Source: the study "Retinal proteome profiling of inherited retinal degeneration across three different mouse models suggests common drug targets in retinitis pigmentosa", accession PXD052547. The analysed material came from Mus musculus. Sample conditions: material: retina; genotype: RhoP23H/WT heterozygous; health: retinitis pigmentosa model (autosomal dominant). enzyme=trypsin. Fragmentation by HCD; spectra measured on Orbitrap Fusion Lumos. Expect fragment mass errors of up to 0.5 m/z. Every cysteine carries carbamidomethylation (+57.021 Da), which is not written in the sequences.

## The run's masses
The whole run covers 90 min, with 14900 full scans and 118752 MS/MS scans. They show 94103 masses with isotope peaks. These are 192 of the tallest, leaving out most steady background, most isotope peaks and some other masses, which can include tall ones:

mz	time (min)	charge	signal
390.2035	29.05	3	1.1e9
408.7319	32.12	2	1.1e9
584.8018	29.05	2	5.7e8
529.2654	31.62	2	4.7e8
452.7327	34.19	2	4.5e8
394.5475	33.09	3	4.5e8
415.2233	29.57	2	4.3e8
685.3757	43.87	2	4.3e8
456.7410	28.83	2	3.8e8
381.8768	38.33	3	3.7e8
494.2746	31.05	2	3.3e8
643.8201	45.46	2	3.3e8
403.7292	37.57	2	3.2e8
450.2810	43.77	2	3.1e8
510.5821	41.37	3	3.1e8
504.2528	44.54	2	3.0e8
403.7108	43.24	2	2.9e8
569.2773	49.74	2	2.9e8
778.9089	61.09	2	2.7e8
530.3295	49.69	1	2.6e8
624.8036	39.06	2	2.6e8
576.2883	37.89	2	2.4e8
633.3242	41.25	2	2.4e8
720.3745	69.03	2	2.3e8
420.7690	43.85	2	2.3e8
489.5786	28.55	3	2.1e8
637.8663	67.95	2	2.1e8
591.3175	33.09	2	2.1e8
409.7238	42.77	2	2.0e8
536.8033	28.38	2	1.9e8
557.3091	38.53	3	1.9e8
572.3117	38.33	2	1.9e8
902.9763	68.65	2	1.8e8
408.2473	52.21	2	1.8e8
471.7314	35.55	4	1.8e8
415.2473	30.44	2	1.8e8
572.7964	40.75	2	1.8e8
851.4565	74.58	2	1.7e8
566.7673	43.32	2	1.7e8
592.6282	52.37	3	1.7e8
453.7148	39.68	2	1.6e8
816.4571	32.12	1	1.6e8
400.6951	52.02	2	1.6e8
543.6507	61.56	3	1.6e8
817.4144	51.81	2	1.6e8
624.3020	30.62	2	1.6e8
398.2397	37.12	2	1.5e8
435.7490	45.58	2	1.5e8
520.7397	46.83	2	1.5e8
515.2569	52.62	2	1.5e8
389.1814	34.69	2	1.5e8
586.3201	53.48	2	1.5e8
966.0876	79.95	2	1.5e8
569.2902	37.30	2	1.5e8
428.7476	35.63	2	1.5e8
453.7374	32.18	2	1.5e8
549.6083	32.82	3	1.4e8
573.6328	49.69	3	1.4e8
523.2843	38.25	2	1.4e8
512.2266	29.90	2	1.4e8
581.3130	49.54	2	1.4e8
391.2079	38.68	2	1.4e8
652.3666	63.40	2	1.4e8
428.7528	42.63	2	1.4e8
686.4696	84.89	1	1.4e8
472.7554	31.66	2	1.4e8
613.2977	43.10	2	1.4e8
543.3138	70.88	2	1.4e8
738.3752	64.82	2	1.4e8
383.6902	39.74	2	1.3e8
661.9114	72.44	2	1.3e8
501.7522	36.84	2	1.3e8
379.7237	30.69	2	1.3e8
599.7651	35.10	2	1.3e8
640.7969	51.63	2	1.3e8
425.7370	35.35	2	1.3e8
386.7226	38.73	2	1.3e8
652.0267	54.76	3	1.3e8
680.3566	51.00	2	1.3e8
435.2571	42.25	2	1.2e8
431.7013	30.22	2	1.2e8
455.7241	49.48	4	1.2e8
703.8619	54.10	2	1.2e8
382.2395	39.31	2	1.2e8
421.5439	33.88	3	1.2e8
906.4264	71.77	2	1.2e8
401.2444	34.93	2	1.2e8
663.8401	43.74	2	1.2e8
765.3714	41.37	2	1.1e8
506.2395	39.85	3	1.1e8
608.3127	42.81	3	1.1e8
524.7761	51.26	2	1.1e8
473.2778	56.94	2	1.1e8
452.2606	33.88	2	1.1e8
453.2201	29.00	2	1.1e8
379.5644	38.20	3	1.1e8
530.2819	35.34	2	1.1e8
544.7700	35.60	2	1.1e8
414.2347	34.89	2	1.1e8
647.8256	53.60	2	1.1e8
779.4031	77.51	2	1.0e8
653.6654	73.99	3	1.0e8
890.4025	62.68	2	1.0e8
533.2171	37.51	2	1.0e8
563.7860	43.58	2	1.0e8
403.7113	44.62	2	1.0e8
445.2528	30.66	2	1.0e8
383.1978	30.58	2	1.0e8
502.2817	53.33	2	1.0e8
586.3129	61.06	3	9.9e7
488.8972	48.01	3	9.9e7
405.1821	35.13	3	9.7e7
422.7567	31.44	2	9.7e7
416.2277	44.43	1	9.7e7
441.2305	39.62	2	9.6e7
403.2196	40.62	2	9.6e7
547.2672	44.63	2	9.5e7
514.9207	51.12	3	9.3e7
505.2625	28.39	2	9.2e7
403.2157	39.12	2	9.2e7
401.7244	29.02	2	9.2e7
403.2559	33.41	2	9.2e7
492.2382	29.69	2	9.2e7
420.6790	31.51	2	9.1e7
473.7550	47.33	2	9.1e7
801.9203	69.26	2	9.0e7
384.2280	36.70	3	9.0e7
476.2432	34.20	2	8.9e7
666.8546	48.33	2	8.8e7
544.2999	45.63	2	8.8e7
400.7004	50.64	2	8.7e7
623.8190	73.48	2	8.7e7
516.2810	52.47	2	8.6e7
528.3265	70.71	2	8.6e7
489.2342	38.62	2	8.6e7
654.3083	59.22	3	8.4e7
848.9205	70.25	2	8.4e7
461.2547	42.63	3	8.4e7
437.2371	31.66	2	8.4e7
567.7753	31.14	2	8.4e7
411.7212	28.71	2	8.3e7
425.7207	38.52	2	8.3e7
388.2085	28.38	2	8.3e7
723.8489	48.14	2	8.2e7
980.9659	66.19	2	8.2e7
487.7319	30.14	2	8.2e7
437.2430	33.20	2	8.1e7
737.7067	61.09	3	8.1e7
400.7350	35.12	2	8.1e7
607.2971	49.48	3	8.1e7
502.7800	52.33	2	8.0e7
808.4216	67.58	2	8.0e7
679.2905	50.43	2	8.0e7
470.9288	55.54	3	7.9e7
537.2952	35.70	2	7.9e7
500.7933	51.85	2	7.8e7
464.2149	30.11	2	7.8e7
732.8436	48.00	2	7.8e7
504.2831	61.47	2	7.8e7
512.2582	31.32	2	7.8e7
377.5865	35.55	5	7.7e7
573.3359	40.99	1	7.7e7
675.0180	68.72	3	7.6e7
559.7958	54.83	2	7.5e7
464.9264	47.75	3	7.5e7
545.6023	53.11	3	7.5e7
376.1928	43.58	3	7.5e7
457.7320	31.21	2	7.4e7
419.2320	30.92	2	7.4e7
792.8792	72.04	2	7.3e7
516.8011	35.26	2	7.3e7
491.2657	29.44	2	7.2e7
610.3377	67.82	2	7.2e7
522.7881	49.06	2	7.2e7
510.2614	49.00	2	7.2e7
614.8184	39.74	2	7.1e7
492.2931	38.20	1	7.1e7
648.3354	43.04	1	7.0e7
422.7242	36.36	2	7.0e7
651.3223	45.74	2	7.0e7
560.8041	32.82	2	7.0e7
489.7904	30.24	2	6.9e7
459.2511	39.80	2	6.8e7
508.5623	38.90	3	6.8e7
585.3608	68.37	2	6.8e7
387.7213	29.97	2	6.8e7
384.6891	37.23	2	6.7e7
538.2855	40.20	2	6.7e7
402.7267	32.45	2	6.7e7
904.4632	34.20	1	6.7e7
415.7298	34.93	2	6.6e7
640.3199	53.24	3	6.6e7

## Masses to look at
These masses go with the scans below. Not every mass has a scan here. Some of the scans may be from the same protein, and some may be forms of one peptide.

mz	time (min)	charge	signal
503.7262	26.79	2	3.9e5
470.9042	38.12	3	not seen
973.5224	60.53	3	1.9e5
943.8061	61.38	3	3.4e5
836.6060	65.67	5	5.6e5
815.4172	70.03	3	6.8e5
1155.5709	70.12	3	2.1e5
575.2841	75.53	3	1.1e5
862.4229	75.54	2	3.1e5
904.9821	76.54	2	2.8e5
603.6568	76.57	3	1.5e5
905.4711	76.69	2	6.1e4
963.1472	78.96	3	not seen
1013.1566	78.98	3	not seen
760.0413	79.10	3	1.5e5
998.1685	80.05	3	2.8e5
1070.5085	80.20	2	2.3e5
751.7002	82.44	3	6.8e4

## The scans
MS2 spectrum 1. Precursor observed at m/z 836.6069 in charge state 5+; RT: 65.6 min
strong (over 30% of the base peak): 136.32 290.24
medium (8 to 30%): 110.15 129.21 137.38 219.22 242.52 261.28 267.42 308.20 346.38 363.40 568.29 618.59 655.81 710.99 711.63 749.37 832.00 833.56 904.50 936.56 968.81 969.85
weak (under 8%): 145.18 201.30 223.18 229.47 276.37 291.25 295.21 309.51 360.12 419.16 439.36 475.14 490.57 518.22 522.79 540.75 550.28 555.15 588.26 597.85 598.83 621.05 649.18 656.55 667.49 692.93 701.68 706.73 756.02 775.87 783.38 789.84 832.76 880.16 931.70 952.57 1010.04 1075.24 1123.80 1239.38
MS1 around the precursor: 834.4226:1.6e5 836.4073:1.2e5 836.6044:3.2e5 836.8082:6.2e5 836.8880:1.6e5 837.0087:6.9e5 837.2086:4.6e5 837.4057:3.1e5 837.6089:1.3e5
Annotation: 110.15 = imm(H); 129.21 = y1-18; 136.32 = imm(Y); 145.18 = b2; 276.37 = y2; 290.24 = b3-18; 308.20 = b3; 439.36 = b4; 550.28 = b5-18; 568.29 = b5; 618.59 = y5; 655.81 = y11^2; 710.99 = y19^3; 749.37 = y20^3; 832.00 = y15^2; 952.57 = y17^2
Hits:
* GSYMEVEDNRS(+79.97)QVETEDLILKPGVVHVIDIDRGEEK, uncertain, 45%
* GSYMEVEDNRSQVET(+79.97)EDLILKPGVVHVIDIDRGEEK, outside chance, 30%
The peaks do not settle the modification site.

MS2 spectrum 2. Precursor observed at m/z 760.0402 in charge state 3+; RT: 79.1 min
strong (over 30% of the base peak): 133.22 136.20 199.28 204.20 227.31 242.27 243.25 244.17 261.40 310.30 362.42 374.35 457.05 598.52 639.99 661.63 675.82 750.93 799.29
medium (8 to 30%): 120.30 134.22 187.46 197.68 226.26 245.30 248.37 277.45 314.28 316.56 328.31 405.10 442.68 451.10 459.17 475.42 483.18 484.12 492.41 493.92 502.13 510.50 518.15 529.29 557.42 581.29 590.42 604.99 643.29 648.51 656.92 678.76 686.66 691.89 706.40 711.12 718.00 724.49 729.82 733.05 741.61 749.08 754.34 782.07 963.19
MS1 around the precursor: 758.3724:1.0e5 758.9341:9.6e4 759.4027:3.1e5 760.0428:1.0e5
Annotation: 120.30 = imm(F); 248.37 = y2; 362.42 = y3; 475.42 = y4; 590.42 = y5; 648.51 = y11^2; 661.63 = y6; 729.82 = b13^2; 754.34 = parent-18^3
Hits:
* QEPLLFALAVCSQCADINTK, probable, 90%

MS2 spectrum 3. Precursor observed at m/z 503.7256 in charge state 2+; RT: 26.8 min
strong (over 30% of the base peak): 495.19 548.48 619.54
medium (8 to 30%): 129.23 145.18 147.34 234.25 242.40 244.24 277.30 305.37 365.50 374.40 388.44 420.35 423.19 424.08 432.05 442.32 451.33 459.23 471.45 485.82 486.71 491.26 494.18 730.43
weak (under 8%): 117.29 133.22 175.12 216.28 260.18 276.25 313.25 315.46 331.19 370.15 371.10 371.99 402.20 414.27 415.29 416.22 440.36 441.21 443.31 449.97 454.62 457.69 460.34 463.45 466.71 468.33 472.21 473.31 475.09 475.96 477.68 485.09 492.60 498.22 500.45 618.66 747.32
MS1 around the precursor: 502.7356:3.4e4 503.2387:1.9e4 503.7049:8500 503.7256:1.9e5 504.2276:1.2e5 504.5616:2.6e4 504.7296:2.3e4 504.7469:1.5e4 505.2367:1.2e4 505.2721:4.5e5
Annotation: 117.29 = a2; 129.23 = y1-18; 145.18 = b2; 147.34 = y1; 216.28 = y2-18; 234.25 = y2; 242.40 = b3-18; 260.18 = b3; 305.37 = y3; 374.40 = y8^2; 388.44 = b4; 420.35 = y4; 432.05 = y9^2; 442.32 = b5-17; 459.23 = b5; 491.26 = y5; 495.19 = parent-18^2; 548.48 = y6; 619.54 = y7; 730.43 = y8-17
Hits:
* GSDQAGADASK, secure, 99%

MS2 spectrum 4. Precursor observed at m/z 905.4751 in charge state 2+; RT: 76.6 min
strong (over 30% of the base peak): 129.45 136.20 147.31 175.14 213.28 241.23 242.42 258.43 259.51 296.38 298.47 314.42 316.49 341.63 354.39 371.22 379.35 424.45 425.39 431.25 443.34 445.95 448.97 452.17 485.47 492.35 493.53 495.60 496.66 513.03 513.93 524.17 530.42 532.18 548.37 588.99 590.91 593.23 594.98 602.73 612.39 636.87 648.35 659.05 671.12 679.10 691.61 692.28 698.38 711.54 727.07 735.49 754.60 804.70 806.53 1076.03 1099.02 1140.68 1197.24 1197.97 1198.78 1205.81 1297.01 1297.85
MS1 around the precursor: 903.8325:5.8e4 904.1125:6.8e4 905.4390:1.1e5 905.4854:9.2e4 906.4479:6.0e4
Annotation: 136.20 = imm(Y); 258.43 = b2; 379.35 = y3; 424.45 = b4-18; 495.60 = b5-18; 711.54 = b7; 806.53 = y7; 1099.02 = y9; 1197.97 = y10; 1198.78 = y10+i; 1297.01 = y11; 1297.85 = y11+i
Hits:
* QELAAVVYETNVLGFR isolated at M+1, uncertain, 40%
* QELAAVVYETN(+0.98)VLGFR, outside chance, 15%
* Q(+0.98)ELAAVVYETNVLGFR, outside chance, 15%

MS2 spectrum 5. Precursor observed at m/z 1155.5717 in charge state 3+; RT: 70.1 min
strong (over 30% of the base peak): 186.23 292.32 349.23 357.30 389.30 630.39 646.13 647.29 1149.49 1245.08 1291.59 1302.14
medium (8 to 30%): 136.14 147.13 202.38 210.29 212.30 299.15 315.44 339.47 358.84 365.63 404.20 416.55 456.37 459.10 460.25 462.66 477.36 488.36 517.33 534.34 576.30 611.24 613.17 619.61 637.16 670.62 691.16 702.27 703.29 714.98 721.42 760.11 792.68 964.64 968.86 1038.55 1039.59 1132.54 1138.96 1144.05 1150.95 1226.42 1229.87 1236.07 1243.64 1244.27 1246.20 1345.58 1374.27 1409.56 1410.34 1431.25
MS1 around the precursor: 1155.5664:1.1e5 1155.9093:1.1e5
Annotation: 136.14 = imm(Y); 147.13 = y1; 186.23 = b2; 349.23 = b3; 357.30 = y3; 456.37 = y4; 460.25 = b4-17; 477.36 = b4; 517.33 = b5-17; 534.34 = b5; 630.39 = b6-17; 646.13 = y11^2; 721.42 = y6; 964.64 = b18-18^2; 1038.55 = y18^2; 1039.59 = y28^3; 1138.96 = y20^2; 1149.49 = parent-18^3; 1244.27 = y22^2; 1302.14 = y23^2; 1409.56 = y25^2
Hits:
* GQYQGLSQDPNSLSNLDQDLPNNMIHQVPIK isolated at M+1, uncertain, 50%
* GQYQGLSQDPNSLSNLDQDLPN(+0.98)NMIHQVPIK, outside chance, 15%
* GQYQGLSQDPNSLSNLDQDLPNN(+0.98)MIHQVPIK, outside chance, 15%

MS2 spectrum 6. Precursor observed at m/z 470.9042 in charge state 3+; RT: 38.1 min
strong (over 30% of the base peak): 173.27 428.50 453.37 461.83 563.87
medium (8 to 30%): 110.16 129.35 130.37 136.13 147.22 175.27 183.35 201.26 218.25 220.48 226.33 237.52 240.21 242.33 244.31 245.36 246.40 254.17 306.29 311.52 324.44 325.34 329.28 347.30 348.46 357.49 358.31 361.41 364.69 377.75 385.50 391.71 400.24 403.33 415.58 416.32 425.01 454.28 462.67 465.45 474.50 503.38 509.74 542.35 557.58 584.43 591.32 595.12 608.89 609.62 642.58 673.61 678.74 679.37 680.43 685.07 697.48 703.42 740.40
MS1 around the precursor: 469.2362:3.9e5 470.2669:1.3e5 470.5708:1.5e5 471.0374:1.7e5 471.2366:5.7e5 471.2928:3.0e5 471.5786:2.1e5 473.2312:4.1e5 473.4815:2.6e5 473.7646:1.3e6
Annotation: 175.27 = y1; 246.40 = y2; 324.44 = b3; 361.41 = y3; 415.58 = y7^2; 453.37 = b4; 454.28 = b4+i; 474.50 = y4
Hits:
* VSHEENQLLDAR, secure, 99%

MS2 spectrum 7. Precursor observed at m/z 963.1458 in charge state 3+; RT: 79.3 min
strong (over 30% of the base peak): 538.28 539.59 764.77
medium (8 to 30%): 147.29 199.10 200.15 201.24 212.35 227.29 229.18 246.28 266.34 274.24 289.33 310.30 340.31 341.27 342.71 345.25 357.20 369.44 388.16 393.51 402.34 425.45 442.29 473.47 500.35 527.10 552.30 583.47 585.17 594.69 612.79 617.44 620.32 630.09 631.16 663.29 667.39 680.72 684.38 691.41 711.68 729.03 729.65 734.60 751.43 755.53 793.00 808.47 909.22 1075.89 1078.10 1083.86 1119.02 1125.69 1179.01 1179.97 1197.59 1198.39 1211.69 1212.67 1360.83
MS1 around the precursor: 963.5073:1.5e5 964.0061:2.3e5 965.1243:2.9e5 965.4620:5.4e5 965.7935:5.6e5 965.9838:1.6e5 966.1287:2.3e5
Annotation: 147.29 = y1; 246.28 = y2; 345.25 = y3; 442.29 = y4; 500.35 = b5; 538.28 = b10^2 or y9^2; 539.59 = y5; 729.65 = b14^2; 734.60 = b7; 755.53 = y7; 764.77 = y13^2 or y20^3; 1360.83 = b13
Hits:
* VN(+0.98)GEVPHLDLDGLPEIICCSEPPVVK, probable, 85%

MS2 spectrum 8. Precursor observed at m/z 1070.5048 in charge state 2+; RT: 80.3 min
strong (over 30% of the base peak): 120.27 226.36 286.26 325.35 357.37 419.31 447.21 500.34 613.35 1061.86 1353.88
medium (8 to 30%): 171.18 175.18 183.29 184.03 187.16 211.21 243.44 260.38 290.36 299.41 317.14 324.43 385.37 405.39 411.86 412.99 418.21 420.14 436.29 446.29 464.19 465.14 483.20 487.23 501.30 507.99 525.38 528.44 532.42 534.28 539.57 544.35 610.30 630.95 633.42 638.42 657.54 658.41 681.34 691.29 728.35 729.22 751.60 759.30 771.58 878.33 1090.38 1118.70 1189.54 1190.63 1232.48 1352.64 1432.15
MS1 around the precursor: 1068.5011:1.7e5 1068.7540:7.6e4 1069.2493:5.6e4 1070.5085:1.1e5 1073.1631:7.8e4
Annotation: 120.27 = imm(F); 175.18 = y1; 260.38 = b2; 290.36 = y2; 317.14 = b3; 405.39 = y3; 436.29 = a4; 446.29 = b4-18; 447.21 = b4-17; 464.19 = b4; 534.28 = y4; 544.35 = b5-17; 633.42 = y5; 657.54 = b6-17; 1061.86 = parent-17^2; 1090.38 = y9; 1189.54 = y10; 1352.64 = y11
Hits:
* QMGFPLIYVEAEQVEDDR isolated at M+1, probable, 85%

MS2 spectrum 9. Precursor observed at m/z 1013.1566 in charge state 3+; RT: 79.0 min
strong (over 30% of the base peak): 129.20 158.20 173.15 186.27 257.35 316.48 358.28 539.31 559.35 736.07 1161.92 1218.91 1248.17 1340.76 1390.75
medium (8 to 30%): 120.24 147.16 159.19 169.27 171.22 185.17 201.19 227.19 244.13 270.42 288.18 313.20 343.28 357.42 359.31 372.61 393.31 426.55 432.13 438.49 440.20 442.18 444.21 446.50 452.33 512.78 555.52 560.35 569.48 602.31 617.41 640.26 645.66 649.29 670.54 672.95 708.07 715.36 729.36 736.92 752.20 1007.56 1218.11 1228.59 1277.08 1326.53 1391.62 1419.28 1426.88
Annotation: 129.20 = y1-18 or b3^2; 147.16 = y1; 158.20 = a2; 169.27 = b2-17; 186.27 = b2; 257.35 = b3; 358.28 = b4; 559.35 = b10^2; 602.31 = b6; 649.29 = y5; 715.36 = b7; 1161.92 = y21^2; 1218.11 = y22^2; 1390.75 = y25^2
Hits:
* NAATEDLWESLESASGKPIAAVM(+15.99)NTWTK isolated at M+1, outside chance, 30%
* NAATEDLWESLESASGKPIAAVM(+15.99)N(+0.98)TWTK, outside chance, 10%
The 1 Da shift has two readings: isotope or deamidation.

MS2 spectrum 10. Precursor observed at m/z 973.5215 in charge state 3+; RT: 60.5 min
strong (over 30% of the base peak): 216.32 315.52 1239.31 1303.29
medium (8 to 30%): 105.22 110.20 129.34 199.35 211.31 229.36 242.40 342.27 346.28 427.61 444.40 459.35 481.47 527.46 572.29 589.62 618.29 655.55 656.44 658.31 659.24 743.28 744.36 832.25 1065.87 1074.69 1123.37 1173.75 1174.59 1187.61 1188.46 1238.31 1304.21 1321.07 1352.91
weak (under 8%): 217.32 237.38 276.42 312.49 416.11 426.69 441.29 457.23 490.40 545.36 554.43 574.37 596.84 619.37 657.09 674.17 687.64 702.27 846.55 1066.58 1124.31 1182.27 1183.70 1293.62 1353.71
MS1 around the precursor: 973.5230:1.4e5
Annotation: 110.20 = imm(H); 129.34 = y1-18; 199.35 = b2-17; 216.32 = b2; 276.42 = y2; 315.52 = b3; 444.40 = b4; 481.47 = y8^2; 527.46 = b5-18; 545.36 = b5; 618.29 = y5; 619.37 = y5+i; 832.25 = y15^2; 846.55 = y7; 1065.87 = y19^2; 1074.69 = y9; 1123.37 = y20^2; 1173.75 = y10; 1174.59 = y10+i; 1238.31 = y22^2
Hits:
* SQVETEDLILKPGVVHVIDIDRGEEK, secure, 98%

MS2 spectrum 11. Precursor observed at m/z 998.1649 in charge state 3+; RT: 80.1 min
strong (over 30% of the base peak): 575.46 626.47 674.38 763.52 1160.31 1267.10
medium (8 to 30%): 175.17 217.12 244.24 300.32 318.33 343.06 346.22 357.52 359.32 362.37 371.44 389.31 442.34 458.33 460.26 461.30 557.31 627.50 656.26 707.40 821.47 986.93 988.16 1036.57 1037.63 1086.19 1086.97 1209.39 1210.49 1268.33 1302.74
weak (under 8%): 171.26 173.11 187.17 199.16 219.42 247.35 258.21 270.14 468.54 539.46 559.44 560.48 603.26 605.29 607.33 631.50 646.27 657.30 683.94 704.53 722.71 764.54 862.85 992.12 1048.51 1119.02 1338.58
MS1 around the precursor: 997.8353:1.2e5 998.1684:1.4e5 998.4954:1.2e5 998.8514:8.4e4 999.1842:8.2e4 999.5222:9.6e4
Annotation: 175.17 = y1; 199.16 = b2-18; 217.12 = b2; 318.33 = b3; 359.32 = y3; 389.31 = b4; 442.34 = b5-18; 458.33 = y4; 460.26 = b5; 557.31 = b6-18; 626.47 = y6; 627.50 = y6+i; 656.26 = b7-18; 657.30 = b7-18+i; 674.38 = b7; 683.94 = y13^2; 763.52 = y7; 764.54 = y7+i; 821.47 = b8; 986.93 = y18^2; 992.12 = parent-18^3; 1036.57 = y19^2; 1086.19 = y20^2; 1209.39 = y22^2; 1267.10 = y23^2
Hits:
* TDTAADVFVVFTDNETFAGQVHPAVALR isolated at M+1, uncertain, 45%
* TDTAADVFVVFTDN(+0.98)ETFAGQVHPAVALR, outside chance, 15%
* TDTAADVFVVFTDNETFAGQ(+0.98)VHPAVALR, outside chance, 5%

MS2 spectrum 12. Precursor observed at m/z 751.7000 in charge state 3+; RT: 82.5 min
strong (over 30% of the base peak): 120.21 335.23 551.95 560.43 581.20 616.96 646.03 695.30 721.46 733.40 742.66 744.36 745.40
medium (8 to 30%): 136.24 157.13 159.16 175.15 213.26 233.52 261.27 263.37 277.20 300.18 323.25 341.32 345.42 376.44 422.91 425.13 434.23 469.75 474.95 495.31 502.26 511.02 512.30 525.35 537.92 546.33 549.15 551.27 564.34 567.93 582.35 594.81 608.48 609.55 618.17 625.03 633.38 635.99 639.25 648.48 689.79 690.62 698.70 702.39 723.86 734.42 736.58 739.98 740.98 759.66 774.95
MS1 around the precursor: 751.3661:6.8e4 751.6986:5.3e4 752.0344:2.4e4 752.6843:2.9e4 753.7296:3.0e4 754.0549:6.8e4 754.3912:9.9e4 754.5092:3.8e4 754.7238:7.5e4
Annotation: 120.21 = imm(F); 136.24 = imm(Y); 157.13 = y1-18; 175.15 = y1; 335.23 = y2; 434.23 = y3; 511.02 = b10^2 or y7^2; 560.43 = b11^2; 581.20 = y4; 582.35 = y4+i; 616.96 = y9^2 or b12^2; 690.62 = b13^2; 721.46 = b7; 744.36 = y5
Hits:
* GDALHNLPDSVLFEYFVCR isolated at M+1, secure, 99%

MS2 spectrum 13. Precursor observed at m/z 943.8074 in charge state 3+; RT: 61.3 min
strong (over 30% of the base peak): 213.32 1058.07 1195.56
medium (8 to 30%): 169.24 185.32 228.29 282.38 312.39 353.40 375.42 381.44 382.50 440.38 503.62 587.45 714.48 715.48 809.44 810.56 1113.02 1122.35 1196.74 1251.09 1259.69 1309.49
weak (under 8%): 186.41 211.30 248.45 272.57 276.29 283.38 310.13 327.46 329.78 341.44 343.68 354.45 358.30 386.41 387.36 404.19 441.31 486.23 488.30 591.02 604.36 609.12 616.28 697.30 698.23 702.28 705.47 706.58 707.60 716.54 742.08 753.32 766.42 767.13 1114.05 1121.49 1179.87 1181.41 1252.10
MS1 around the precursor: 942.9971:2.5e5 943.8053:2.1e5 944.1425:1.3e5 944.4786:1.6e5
Annotation: 185.32 = a2; 213.32 = b2; 312.39 = b3; 440.38 = b4; 441.31 = b4+i; 587.45 = b5; 714.48 = y6; 767.13 = y13^2; 1058.07 = y19^2; 1113.02 = y20-18^2; 1122.35 = y20^2; 1195.56 = y21^2; 1259.69 = y22^2; 1309.49 = y23^2
Hits:
* VIVQFQPSSVPDEWGTTQ(+0.98)DGQTRPR, outside chance, 35%

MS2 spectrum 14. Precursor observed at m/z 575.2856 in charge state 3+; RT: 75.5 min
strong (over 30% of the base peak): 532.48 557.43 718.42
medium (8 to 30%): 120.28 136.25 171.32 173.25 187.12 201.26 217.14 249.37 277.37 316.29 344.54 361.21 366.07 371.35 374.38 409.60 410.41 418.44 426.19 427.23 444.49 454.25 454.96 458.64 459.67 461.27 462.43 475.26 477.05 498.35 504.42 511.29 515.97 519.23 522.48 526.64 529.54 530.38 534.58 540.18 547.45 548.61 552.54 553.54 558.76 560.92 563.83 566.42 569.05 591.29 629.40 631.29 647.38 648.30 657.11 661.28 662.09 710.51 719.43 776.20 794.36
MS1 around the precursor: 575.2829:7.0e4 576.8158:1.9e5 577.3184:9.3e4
Annotation: 120.28 = imm(F); 374.38 = b3; 409.60 = y9^2; 418.44 = y4; 427.23 = b4-18; 454.25 = b8^2; 475.26 = y5; 498.35 = b5-18; 532.48 = y6 or b10^2; 629.40 = b6-18; 647.38 = b6; 661.28 = y7; 662.09 = y7+i; 718.42 = y8; 719.43 = y8+i; 794.36 = b7
Hits:
* EFPAAMFLVGEGGAAEK, secure, 99%

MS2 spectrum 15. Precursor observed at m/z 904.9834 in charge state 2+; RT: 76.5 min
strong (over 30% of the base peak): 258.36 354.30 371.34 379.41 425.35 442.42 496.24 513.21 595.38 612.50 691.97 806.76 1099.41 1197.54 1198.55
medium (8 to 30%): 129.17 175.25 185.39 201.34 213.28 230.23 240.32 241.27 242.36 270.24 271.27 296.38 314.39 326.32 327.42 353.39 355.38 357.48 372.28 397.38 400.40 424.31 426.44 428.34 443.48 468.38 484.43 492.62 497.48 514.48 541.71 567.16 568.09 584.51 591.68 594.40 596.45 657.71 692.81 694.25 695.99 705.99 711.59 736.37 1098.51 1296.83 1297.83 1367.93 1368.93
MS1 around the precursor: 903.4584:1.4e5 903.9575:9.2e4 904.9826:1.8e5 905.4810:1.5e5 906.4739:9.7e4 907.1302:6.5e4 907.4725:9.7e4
Annotation: 175.25 = y1; 230.23 = a2; 240.32 = b2-18; 241.27 = b2-17; 258.36 = b2; 353.39 = b3-18; 354.30 = b3-17; 371.34 = b3; 372.28 = b3+i; 379.41 = y3; 424.31 = b4-18; 425.35 = b4-17; 426.44 = b4-17+i; 442.42 = b4; 443.48 = b4+i; 468.38 = y8^2; 492.62 = y4; 513.21 = b5; 584.51 = a6; 591.68 = y5; 594.40 = b6-18; 595.38 = b6-17; 596.45 = b6-17+i; 612.50 = b6; 711.59 = b7; 806.76 = y7; 1098.51 = y9; 1197.54 = y10; 1296.83 = y11; 1297.83 = y11+i; 1367.93 = y12; 1368.93 = y12+i
Hits:
* QELAAVVYETNVLGFR, secure, 99%

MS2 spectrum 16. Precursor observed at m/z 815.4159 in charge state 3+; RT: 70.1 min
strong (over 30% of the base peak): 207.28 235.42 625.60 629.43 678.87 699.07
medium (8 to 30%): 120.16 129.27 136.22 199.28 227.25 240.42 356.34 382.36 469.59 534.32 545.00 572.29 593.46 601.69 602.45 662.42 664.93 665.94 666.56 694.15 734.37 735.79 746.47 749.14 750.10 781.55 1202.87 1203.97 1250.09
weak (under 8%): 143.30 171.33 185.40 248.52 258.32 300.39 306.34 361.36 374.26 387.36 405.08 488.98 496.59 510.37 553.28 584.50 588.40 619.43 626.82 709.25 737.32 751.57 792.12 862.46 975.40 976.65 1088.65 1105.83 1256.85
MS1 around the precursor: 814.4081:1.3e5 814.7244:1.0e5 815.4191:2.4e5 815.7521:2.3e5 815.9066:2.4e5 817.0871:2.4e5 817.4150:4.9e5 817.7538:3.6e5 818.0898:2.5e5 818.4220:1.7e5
Annotation: 136.22 = imm(Y); 207.28 = a2; 306.34 = b3; 405.08 = y3; 534.32 = y4; 545.00 = y9^2; 629.43 = b12^2; 662.42 = y5; 678.87 = b13^2; 735.79 = b14^2; 749.14 = y6; 862.46 = y7; 975.40 = y8; 1088.65 = y9; 1105.83 = y20^2
Hits:
* AYAEELASHGLN(+0.98)VILISQEEEK, favoured, 65%

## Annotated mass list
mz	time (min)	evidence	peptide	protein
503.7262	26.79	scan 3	GSDQAGADASK	Epb41l2
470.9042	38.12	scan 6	VSHEENQLLDAR	Erc2
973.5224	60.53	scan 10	SQVETEDLILKPGVVHVIDIDRGEEK	Aqp4
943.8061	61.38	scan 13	VIVQFQPSSVPDEWGTTQ(+0.98)DGQTRPR (only a guess)	Sec23ip, if the peptide is right
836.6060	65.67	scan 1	GSYMEVEDNRS(+79.97)QVETEDLILKPGVVHVIDIDRGEEK (only a guess)	Aqp4, if the peptide is right
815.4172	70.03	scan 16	AYAEELASHGLN(+0.98)VILISQEEEK (uncertain)	Hsdl1, if the peptide is right
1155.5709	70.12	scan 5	GQYQGLSQDPNSLSNLDQDLPNNMIHQVPIK isolated at M+1 (only a guess)	Uggt1, if the peptide is right
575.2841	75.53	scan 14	EFPAAMFLVGEGGAAEK	Tulp1
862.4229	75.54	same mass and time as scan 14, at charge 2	EFPAAMFLVGEGGAAEK	Tulp1
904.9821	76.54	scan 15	QELAAVVYETNVLGFR	Tulp1
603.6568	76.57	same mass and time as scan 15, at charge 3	QELAAVVYETNVLGFR	Tulp1
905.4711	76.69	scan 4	QELAAVVYETNVLGFR isolated at M+1 (only a guess)	Tulp1, if the peptide is right
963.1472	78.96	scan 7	VN(+0.98)GEVPHLDLDGLPEIICCSEPPVVK	Epb41l2
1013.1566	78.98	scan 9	NAATEDLWESLESASGKPIAAVM(+15.99)NTWTK isolated at M+1 (only a guess)	Npepps, if the peptide is right
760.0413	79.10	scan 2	QEPLLFALAVCSQCADINTK	RO60
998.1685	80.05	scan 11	TDTAADVFVVFTDNETFAGQVHPAVALR isolated at M+1 (only a guess)	RO60, if the peptide is right
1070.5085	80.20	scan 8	QMGFPLIYVEAEQVEDDR isolated at M+1	Npepps
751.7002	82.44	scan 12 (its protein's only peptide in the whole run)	GDALHNLPDSVLFEYFVCR isolated at M+1	Lingo3 (rests on one peptide)

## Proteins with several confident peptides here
- Scans 3 and 7: 2 peptides of Band 4.1-like protein 2 (Epb41l2, O70318). These scans cover residues 14-24 and 832-857 of its 988 residues.
- Scans 14 and 15: 2 peptides of Tubby-related protein 1 (Tulp1, Q9Z273). These scans cover residues 213-229 and 402-417 of its 543 residues. Scan 4 may belong here too.